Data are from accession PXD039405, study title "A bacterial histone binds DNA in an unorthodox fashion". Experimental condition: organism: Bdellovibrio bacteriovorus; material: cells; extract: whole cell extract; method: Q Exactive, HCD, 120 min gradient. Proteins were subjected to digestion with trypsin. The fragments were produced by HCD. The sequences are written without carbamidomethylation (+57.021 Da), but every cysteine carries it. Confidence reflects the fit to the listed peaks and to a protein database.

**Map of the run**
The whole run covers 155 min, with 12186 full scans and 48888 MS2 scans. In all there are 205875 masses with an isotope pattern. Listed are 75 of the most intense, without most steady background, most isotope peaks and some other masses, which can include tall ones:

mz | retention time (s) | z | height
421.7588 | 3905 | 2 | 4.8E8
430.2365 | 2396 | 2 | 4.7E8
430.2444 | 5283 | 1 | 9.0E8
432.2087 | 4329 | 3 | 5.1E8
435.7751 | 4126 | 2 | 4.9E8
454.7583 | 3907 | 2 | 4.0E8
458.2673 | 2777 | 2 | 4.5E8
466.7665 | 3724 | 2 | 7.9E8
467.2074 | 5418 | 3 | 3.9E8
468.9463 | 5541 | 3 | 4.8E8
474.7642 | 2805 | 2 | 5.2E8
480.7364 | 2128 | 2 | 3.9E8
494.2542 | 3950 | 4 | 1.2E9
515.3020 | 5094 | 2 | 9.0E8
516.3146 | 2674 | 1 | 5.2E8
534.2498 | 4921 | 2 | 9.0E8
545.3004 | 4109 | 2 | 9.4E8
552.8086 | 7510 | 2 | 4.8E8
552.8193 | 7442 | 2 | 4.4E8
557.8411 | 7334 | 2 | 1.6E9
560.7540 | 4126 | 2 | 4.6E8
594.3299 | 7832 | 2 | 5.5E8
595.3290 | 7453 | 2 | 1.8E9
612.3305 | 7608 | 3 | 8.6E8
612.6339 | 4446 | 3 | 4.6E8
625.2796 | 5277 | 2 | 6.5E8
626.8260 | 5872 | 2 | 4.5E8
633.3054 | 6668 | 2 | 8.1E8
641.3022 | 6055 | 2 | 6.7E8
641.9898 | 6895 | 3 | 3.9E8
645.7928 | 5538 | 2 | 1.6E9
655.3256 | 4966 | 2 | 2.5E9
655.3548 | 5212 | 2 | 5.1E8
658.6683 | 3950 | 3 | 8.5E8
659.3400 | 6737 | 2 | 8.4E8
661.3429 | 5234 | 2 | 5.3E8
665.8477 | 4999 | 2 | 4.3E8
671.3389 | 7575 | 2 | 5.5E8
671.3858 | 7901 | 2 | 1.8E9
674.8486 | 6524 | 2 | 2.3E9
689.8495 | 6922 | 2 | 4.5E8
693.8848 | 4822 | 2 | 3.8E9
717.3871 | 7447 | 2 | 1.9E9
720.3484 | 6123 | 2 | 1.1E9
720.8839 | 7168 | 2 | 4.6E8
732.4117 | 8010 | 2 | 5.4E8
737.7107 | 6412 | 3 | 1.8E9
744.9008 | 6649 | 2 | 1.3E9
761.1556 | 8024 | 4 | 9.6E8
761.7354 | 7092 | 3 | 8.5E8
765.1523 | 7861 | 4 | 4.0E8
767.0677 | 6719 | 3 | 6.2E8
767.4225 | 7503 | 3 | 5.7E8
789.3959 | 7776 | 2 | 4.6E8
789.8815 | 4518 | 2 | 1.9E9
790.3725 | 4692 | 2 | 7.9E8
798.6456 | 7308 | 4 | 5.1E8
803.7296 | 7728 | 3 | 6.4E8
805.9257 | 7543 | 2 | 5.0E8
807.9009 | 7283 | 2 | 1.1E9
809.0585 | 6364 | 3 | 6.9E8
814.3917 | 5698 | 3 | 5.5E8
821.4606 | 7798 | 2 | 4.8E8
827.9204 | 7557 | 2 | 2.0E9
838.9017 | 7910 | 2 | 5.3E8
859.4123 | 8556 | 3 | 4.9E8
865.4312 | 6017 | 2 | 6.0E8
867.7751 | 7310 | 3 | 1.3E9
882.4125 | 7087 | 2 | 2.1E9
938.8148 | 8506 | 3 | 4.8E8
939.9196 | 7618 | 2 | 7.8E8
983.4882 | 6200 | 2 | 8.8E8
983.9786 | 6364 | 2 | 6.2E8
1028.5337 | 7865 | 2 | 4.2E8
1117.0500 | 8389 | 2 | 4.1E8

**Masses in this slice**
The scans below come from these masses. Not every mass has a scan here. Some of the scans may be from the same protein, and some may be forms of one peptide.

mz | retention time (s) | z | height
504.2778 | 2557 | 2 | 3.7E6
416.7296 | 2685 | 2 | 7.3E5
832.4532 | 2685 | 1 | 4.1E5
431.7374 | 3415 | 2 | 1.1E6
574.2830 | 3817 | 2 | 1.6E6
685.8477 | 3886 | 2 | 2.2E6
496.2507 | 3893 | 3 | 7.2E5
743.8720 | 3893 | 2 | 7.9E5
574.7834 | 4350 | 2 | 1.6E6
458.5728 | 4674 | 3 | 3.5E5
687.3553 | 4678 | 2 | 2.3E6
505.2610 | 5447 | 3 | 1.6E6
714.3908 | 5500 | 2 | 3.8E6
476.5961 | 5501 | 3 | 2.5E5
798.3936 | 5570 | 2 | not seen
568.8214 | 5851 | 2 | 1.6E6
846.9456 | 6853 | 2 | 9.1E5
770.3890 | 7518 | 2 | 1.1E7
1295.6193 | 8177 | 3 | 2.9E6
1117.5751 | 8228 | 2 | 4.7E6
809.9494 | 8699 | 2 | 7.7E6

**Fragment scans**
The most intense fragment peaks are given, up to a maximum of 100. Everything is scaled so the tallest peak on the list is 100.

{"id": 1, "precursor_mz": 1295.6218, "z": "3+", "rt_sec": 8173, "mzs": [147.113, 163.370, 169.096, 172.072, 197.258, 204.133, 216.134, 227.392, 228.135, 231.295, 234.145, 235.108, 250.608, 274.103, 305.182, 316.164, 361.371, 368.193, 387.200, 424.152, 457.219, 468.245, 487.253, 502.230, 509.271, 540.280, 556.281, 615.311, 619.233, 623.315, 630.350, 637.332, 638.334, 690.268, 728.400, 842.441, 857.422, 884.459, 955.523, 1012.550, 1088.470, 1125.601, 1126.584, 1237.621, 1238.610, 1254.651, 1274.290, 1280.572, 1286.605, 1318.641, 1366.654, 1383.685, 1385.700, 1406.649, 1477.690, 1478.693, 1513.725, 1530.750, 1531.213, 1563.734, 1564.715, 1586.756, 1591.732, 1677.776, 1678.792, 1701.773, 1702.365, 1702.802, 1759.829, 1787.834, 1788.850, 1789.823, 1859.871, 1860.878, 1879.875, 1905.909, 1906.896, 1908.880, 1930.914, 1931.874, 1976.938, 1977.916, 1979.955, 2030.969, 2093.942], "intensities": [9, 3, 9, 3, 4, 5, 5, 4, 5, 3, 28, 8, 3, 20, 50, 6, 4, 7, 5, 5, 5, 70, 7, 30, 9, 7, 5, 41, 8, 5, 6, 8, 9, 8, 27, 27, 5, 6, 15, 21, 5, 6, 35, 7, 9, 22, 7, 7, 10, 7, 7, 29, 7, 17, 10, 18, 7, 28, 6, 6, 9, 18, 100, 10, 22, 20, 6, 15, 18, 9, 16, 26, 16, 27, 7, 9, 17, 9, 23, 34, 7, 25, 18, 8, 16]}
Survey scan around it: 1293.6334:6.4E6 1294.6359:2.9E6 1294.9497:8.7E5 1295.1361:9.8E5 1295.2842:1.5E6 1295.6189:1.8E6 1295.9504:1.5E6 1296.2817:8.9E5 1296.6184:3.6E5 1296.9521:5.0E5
Peaks accounted for: -
Call: no reliable match

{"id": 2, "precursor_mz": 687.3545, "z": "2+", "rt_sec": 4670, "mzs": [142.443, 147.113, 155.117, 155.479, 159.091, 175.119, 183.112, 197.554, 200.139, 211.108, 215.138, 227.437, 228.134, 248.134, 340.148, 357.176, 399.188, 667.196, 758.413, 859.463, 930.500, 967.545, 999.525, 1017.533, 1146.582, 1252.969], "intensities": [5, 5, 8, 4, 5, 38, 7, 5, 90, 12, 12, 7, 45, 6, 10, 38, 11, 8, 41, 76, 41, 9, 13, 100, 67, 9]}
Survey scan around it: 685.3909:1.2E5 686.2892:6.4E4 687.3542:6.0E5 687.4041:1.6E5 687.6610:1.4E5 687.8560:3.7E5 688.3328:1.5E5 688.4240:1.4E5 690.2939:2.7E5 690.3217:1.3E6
Peaks accounted for: 175.119 y1, 758.413 y7, 859.463 y8, 930.500 y9, 1017.533 y10, 1146.582 y11, 228.134 b2, 357.176 b3, 999.525 y10-18, 211.108 b2-17, 340.148 b3-17, 200.139 a2
Call: NLESATGAQVLDR, probability 0.99
Source protein: GTPase HflX (hflX, Q6MIB6)

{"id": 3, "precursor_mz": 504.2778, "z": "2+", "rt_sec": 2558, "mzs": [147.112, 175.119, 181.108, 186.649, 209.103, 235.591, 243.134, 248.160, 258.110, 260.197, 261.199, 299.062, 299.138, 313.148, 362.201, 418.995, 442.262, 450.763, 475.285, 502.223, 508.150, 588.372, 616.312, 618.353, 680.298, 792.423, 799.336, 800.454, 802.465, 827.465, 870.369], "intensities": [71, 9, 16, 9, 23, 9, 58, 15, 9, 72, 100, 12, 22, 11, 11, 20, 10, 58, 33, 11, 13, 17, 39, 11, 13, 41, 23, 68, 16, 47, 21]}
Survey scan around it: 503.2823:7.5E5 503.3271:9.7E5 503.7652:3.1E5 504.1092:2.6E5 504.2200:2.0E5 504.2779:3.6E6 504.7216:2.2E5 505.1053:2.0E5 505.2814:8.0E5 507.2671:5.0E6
Peaks accounted for: -
Call: unidentified

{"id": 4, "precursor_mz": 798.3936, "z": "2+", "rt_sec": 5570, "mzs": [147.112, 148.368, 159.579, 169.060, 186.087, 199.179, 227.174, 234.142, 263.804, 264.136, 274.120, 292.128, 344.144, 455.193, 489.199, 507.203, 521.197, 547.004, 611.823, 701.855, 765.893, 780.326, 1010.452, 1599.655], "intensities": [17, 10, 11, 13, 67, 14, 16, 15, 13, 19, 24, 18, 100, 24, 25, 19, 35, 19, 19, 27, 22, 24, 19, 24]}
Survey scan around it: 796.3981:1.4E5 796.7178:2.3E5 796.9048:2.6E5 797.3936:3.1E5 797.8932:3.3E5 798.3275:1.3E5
Peaks accounted for: -
Call: not identified

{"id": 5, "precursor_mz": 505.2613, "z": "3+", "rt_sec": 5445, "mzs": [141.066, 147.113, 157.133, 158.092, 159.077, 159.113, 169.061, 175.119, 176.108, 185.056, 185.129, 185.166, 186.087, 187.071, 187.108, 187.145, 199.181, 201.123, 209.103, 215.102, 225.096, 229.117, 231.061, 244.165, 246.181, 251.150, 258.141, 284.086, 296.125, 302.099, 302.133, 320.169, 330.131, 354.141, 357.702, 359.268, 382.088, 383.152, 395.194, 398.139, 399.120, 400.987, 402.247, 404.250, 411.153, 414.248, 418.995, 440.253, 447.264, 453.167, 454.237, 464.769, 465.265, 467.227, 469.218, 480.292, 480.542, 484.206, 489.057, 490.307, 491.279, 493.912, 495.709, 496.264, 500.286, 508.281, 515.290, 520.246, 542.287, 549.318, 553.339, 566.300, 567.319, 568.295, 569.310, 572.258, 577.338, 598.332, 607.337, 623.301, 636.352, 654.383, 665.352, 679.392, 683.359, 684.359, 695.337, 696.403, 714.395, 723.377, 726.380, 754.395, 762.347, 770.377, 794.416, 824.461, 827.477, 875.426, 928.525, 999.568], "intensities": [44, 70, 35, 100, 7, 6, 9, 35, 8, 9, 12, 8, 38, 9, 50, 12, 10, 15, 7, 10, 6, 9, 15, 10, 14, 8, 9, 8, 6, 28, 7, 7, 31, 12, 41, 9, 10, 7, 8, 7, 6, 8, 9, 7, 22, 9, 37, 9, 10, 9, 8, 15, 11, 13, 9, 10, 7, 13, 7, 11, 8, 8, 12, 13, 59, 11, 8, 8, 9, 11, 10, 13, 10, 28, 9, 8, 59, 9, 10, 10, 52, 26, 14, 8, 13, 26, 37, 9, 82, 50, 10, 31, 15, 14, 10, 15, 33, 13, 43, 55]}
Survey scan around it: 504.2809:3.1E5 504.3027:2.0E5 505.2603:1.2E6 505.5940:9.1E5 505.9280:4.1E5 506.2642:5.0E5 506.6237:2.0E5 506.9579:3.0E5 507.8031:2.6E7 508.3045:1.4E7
Peaks accounted for: 147.113 y1, 246.181 y2, 359.268 y3, 490.307 y4, 577.338 y5, 714.395 y6, 357.702 y6^2, 827.477 y7, 414.248 y7^2, 928.525 y8, 464.769 y8^2, 999.568 y9, 500.286 y9^2, 607.337 y11^2, 186.087 b2, 469.218 b9^2, 491.279 y9-18^2, 598.332 y11-18^2, 169.061 b2-17, 284.086 b3-17, 399.120 b4-17, 158.092 a2, 302.099 int(ADD), 330.131 int(DDV)
Call: NADDVATLHSMLVK, probability 0.99
Source protein: GTPase HflX (hflX, Q6MIB6)

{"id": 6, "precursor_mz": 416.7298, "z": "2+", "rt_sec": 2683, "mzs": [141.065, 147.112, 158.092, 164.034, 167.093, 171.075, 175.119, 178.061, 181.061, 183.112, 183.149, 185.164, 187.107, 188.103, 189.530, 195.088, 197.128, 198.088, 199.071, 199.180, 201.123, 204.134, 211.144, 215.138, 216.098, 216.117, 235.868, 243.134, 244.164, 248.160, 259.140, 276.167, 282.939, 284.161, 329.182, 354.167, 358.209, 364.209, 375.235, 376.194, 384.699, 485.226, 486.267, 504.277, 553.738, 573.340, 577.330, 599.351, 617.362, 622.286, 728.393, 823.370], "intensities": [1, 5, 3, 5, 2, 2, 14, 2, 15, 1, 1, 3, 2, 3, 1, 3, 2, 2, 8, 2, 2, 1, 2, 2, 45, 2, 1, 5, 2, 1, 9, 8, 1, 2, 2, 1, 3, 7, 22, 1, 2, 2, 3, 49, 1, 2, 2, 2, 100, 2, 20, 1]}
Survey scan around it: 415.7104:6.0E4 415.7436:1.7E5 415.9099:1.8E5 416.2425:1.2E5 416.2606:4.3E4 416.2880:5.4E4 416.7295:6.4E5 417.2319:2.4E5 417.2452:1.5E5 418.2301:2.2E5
Peaks accounted for: 175.119 y1, 276.167 y2, 375.235 y3, 504.277 y4, 617.362 y5, 216.098 b2, 329.182 b3, 158.092 y1-17, 259.140 y2-17, 358.209 y3-17, 486.267 y4-18, 599.351 y5-18, 728.393 y6-17, 364.209 y6-18^2, 198.088 b2-18, 199.071 b2-17, 188.103 a2, 183.112 int(VT-18), 201.123 int(VT), 215.138 int(LE-28), 243.134 int(LE)
Call: SQLEVTR, probability 0.99
Source protein: GTPase HflX (hflX, Q6MIB6)

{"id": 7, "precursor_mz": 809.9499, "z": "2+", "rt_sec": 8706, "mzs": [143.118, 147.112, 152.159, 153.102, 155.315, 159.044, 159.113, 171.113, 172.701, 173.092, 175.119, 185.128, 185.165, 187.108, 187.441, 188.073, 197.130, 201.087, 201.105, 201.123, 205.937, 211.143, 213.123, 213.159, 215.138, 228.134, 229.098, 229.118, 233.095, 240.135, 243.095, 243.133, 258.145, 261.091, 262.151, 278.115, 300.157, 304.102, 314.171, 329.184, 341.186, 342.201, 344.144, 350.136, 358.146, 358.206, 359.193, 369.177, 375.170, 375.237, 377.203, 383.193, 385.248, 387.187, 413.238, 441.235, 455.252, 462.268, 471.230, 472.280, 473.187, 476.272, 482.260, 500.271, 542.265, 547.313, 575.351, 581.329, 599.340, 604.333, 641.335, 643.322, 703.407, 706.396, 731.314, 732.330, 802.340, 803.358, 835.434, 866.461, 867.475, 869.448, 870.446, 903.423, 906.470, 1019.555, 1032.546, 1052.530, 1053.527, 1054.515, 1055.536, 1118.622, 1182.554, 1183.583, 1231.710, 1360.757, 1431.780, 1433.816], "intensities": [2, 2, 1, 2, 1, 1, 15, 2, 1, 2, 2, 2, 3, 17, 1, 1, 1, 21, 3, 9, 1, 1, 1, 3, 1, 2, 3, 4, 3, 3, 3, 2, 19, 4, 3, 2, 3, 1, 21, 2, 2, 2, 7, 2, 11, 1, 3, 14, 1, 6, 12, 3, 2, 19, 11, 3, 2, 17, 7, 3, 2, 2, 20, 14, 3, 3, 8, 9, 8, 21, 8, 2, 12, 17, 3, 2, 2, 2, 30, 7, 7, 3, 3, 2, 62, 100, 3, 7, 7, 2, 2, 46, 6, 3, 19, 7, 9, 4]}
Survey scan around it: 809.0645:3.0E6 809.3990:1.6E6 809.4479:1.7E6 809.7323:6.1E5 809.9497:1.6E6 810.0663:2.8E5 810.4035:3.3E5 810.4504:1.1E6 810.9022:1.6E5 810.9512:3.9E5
Peaks accounted for: -
Call: none found

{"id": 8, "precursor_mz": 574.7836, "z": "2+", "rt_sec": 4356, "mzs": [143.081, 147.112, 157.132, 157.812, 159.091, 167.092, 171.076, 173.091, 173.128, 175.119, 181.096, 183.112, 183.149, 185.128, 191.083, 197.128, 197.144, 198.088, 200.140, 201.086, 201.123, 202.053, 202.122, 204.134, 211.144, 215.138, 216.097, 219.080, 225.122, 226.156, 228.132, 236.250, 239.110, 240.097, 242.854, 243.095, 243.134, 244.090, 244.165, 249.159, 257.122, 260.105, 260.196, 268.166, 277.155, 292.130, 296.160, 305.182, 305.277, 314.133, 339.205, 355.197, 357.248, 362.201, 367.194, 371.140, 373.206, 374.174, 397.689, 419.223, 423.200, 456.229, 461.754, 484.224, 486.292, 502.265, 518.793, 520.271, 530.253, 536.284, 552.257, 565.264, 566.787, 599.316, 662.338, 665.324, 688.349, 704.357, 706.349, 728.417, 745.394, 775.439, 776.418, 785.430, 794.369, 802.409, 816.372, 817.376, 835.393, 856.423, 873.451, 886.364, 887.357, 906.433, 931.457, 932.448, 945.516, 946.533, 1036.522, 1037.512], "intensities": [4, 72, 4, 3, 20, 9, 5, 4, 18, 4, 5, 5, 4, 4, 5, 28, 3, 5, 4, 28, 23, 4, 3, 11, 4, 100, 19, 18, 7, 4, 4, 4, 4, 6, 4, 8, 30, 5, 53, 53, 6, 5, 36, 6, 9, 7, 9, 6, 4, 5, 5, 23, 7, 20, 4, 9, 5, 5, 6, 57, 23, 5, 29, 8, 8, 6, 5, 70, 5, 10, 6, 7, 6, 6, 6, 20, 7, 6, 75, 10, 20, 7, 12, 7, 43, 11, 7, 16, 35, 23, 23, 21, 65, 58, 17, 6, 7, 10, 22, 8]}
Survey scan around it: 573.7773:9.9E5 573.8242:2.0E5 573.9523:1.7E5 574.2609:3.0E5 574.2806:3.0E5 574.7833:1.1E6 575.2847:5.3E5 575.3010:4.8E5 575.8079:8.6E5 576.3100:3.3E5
Peaks accounted for: 147.112 y1, 204.134 y2, 305.182 y3, 362.201 y4, 419.223 y5, 520.271 y6, 706.349 y7, 835.393 y8, 906.433 y9, 243.134 b2, 502.265 y6-18, 817.376 y8-18, 225.122 b2-18, 296.160 b3-18, 215.138 a2, 198.088 int(TGG-18), 216.097 int(TGG), 159.091 imm. W
Call: ELAEWTGGTGK, probability 0.99
Source protein: GTPase HflX (hflX, Q6MIB6)
Likely co-fragmented peptide: IYQQMLEPK/2 at m/z 575.30, with 244.165 y2, 277.155 b2, 373.206 y3, 486.292 y4, 745.394 y6, 873.451 y7

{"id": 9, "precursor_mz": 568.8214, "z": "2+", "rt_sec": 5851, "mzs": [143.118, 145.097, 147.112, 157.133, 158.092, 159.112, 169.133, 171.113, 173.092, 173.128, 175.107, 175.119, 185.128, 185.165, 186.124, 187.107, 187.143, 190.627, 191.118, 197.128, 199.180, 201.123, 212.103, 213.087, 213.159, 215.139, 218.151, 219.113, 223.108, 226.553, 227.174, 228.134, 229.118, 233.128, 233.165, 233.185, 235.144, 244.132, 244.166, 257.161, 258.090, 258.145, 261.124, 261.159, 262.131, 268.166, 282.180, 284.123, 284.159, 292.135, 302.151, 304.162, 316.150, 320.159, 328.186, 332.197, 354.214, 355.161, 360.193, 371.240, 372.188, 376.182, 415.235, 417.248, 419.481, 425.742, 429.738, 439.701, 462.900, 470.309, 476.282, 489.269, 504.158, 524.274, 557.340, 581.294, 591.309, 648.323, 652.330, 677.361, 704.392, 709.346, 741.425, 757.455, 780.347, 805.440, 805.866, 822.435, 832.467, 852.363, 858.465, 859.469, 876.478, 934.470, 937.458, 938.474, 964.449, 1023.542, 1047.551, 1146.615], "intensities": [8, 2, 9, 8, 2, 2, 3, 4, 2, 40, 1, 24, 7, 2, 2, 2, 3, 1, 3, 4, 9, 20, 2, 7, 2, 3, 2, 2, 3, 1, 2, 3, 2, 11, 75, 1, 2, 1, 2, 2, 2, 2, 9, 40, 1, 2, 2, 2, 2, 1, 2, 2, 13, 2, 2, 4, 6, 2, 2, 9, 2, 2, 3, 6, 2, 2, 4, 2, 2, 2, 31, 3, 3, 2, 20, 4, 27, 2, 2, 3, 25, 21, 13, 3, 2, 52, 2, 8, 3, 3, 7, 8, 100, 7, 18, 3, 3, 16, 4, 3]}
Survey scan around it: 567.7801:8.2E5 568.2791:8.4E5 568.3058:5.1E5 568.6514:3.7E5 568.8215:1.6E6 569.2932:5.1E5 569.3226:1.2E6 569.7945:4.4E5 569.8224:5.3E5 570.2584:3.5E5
Peaks accounted for: 175.119 y1, 476.282 y4, 591.309 y5, 704.392 y6, 805.440 y7, 876.478 y8, 1023.542 y9, 261.159 b2, 332.197 b3, 158.092 y1-17, 257.161 y2-17, 858.465 y8-18, 429.738 y8-18^2, 415.235 b4-18, 233.165 a2, 145.097 int(AT-28), 173.092 int(AT), 187.143 int(TL-28), 191.118 int(FA-28), 197.128 int(TL-18), 215.139 int(TL), 219.113 int(FA), 229.118 int(LD), 302.151 int(FAT-18), 320.159 int(FAT)
Call: LFATLDTTVR, probability 0.99
Source protein: GTPase HflX (hflX, Q6MIB6)
Likely co-fragmented peptide: SLDLGASFEAK/2 at m/z 569.30, with 147.112 y1, 201.123 b2, 218.151 y2, 316.150 b3, 581.294 y5, 652.330 y6, 709.346 y7, 822.435 y8, 937.458 y9

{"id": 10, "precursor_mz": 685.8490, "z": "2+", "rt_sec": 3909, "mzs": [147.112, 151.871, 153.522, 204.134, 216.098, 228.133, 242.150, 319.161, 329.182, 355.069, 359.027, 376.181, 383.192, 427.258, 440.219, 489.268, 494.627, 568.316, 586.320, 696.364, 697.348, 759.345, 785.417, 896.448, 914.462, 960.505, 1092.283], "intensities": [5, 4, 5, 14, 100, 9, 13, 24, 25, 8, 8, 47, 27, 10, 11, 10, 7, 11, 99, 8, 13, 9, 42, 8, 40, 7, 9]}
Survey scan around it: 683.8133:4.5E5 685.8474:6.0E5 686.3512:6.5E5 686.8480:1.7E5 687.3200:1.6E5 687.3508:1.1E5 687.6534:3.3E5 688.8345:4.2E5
Peaks accounted for: -
Call: unassigned

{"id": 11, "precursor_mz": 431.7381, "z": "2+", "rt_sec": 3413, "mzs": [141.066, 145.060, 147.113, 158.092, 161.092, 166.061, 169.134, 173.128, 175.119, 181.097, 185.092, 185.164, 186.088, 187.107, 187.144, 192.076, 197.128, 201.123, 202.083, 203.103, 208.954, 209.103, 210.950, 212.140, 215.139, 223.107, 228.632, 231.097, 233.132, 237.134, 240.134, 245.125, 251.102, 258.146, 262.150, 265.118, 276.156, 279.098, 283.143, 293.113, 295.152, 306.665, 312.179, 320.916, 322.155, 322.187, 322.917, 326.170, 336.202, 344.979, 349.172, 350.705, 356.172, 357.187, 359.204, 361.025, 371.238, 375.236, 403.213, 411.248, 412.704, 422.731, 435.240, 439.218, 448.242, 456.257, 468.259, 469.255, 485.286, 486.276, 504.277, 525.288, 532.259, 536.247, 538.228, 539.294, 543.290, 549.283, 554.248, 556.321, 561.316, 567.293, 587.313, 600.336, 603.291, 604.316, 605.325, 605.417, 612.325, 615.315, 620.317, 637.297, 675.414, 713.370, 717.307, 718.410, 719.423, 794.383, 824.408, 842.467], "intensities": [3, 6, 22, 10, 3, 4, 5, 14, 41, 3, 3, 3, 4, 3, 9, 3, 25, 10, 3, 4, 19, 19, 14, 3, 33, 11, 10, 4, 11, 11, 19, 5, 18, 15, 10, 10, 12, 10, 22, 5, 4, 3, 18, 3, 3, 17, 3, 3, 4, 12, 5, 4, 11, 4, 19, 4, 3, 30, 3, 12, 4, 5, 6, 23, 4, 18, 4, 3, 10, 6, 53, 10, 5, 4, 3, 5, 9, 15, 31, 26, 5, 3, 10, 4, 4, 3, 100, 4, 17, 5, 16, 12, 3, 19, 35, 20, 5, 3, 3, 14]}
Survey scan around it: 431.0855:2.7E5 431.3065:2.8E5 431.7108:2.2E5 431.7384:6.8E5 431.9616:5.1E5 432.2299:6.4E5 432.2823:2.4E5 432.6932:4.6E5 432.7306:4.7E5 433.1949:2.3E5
Peaks accounted for: 175.119 y1, 262.150 y2, 375.236 y3, 504.277 y4, 605.325 y5, 718.410 y6, 145.060 b2, 258.146 b3, 158.092 y1-17, 245.125 y2-17, 587.313 y5-18, 350.705 y6-18^2, 240.134 b3-18, 422.731 parent-18^2
Call: GSLTELSR, probability 0.90
Source protein: GTPase HflX (hflX, Q6MIB6)

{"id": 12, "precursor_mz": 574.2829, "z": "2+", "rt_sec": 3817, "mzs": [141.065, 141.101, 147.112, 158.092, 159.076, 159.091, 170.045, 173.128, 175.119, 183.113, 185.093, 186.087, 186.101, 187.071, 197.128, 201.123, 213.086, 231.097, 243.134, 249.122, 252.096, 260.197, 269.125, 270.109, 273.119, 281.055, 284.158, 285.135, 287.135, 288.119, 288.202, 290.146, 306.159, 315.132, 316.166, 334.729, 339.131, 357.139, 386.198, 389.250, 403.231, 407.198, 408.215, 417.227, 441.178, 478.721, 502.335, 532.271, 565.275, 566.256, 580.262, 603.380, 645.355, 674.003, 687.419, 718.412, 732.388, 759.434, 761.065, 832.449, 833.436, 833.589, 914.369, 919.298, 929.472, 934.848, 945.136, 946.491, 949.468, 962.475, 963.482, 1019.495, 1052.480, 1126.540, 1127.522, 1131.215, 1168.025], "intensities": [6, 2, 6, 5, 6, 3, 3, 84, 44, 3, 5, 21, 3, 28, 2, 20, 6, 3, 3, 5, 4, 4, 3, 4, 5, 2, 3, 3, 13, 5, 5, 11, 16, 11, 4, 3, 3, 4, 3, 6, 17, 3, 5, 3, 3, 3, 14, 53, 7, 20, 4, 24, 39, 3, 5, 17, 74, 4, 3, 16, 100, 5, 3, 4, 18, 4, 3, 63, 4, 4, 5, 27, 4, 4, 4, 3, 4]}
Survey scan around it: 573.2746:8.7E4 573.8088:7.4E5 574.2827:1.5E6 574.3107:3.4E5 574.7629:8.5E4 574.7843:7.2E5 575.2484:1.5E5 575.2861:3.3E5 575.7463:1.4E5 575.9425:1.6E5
Peaks accounted for: 175.119 y1, 290.146 y2, 403.231 y3, 532.271 y4, 645.355 y5, 732.388 y6, 833.436 y7, 417.227 y7^2, 962.475 y8, 1019.495 y9, 186.087 b3, 315.132 b4, 273.119 y2-17, 386.198 y3-17, 408.215 y7-18^2, 158.092 a3, 287.135 a4, 565.275 parent-18^2, 159.076 int(GE-28), 187.071 int(GE), 213.086 int(ET-18), 231.097 int(ET), 243.134 int(IE), 270.109 int(GET-18), 288.119 int(GET)
Call: GAGETSIELDR, probability 0.99
Source protein: GTPase HflX (hflX, Q6MIB6)
Likely co-fragmented peptide: TVNNDTLTIR/2 at m/z 573.81, with 201.123 b2, 288.202 y2, 389.250 y3, 502.335 y4, 603.380 y5, 718.412 y6, 832.449 y7, 946.491 y8

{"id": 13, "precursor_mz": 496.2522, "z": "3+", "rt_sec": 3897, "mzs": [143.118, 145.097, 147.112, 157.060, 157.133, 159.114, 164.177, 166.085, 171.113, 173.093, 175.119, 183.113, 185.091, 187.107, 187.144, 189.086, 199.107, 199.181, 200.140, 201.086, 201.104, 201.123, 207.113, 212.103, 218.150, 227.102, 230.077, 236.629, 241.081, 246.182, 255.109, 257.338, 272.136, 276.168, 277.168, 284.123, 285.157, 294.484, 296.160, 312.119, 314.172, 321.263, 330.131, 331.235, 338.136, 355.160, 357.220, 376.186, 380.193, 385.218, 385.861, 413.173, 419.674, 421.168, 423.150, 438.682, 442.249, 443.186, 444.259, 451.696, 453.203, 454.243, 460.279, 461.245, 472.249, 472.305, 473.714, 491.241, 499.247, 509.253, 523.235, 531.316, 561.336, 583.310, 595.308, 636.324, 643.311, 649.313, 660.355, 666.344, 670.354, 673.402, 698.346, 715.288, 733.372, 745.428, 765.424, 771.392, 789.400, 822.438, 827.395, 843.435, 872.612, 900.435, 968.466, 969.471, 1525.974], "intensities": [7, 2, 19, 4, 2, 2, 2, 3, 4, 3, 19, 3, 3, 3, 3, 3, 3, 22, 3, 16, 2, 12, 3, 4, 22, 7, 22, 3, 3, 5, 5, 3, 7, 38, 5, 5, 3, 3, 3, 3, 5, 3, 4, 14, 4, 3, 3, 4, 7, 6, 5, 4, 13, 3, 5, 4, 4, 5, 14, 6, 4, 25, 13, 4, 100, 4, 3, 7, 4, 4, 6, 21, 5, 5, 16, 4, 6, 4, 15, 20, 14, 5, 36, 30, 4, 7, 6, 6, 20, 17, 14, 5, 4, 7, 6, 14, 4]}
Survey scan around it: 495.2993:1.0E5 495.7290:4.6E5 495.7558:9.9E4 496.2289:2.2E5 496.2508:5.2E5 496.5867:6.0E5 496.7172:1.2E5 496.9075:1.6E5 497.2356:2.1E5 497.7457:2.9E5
Peaks accounted for: 147.112 y1, 218.150 y2, 331.235 y3, 460.279 y4, 531.316 y5, 660.355 y6, 789.400 y7, 272.136 b2, 385.218 b3, 472.249 b4, 236.629 b4^2, 285.157 b5^2, 698.346 b6, 827.395 b7, 200.140 y2-18, 201.123 y2-17, 771.392 y7-18, 900.435 y8-18, 499.247 y9-18^2, 255.109 b2-17, 454.243 b4-18, 357.220 a3, 444.259 a4, 670.354 a6, 173.093 int(EA-28), 185.091 int(SP), 199.107 int(PE-28), 201.086 int(EA), 227.102 int(PE), 296.160 int(AEL-18), 312.119 int(EEA-18), 314.172 int(AEL), 330.131 int(EEA)
Call: DRLSPEEEAELAK, probability 0.99
Source protein: GTPase HflX (hflX, Q6MIB6)

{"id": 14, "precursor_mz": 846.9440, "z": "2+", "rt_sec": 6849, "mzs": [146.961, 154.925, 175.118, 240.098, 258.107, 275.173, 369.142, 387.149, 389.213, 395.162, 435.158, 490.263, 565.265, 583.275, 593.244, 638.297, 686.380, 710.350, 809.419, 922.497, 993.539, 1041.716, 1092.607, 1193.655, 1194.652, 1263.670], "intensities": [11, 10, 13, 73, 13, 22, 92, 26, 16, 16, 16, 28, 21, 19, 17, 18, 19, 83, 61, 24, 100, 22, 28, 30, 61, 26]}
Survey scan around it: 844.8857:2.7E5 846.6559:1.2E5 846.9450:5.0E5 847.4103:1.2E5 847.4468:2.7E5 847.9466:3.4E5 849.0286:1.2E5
Peaks accounted for: 275.173 y3, 389.213 y4, 490.263 y5, 710.350 y7, 809.419 y8, 922.497 y9, 993.539 y10, 1092.607 y11, 1193.655 y12, 258.107 b2, 387.149 b3, 240.098 b2-18, 369.142 b3-18, 583.275 b5-18
Call: EQELTVALVGYTNAGK, probability 0.99
Source protein: GTPase HflX (hflX, Q6MIB6)

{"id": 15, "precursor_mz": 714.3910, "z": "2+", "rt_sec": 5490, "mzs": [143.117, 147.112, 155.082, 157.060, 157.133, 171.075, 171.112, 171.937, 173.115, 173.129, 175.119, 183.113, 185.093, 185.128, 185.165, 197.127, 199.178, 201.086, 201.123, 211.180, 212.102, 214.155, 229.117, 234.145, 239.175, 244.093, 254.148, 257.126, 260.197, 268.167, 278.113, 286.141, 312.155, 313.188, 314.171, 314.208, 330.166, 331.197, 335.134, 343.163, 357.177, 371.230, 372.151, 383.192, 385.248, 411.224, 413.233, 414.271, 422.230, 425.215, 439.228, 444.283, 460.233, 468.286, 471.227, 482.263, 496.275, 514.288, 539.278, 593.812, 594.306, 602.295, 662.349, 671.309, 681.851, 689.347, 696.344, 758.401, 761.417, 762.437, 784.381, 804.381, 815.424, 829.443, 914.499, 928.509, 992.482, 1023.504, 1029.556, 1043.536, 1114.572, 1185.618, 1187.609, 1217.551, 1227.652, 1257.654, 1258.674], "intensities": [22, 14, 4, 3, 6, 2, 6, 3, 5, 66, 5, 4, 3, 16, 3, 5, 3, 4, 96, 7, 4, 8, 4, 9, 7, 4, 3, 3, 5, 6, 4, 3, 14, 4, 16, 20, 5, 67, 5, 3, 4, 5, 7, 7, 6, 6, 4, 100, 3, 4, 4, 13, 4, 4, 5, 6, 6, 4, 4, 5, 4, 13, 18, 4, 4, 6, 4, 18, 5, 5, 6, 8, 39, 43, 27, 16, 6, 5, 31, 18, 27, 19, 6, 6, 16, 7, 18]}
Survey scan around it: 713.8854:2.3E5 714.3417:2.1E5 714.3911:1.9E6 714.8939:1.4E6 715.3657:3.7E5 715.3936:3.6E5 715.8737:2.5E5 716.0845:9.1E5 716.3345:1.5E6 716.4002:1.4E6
Peaks accounted for: 147.112 y1, 234.145 y2, 331.197 y3, 444.283 y4, 758.401 y7, 815.424 y8, 914.499 y9, 1043.536 y10, 1114.572 y11, 1227.652 y12, 201.123 b2, 314.208 b3, 385.248 b4, 514.288 b5, 313.188 y3-18, 314.171 y3-17, 183.113 b2-18, 496.275 b5-18, 173.129 a2, 157.133 int(LA-28), 185.093 int(PS), 185.128 int(LA), 201.086 int(AE), 229.117 int(EV), 244.093 int(QD), 257.126 int(GAQ), 286.141 int(EVG), 357.177 int(QDI), 372.151 int(GAQD)
Call: TVLAEVGAQDIPSK, probability 0.99
Source protein: GTPase HflX (hflX, Q6MIB6)

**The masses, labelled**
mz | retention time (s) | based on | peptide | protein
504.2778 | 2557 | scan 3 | unlabelled | -
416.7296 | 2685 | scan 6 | SQLEVTR | hflX
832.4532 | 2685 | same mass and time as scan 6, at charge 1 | SQLEVTR | hflX
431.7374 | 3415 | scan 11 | GSLTELSR | hflX
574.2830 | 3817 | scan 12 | GAGETSIELDR | hflX
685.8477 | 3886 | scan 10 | unlabelled | -
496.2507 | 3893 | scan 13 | DRLSPEEEAELAK | hflX
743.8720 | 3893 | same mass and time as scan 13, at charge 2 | DRLSPEEEAELAK | hflX
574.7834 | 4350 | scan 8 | ELAEWTGGTGK | hflX
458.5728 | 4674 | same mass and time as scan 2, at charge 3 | NLESATGAQVLDR | hflX
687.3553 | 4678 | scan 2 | NLESATGAQVLDR | hflX
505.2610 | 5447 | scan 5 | NADDVATLHSMLVK | hflX
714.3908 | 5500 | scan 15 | TVLAEVGAQDIPSK | hflX
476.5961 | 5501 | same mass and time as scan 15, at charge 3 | TVLAEVGAQDIPSK | hflX
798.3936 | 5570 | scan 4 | unlabelled | -
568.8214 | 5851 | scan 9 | LFATLDTTVR | hflX
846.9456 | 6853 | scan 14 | EQELTVALVGYTNAGK | hflX
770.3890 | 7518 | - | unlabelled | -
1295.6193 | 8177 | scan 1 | unlabelled | -
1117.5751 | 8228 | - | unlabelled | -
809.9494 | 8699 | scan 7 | unlabelled | -

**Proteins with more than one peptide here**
- Scans 2, 5, 6, 8, 9, 11, 12, 13, 14 and 15: 10 peptides of GTPase HflX (hflX, Q6MIB6). These scans cover residues 26-33, 66-76, 147-159, 208-218, 247-262, 280-289, 345-365, 372-384 and 396-409 of its 487 residues.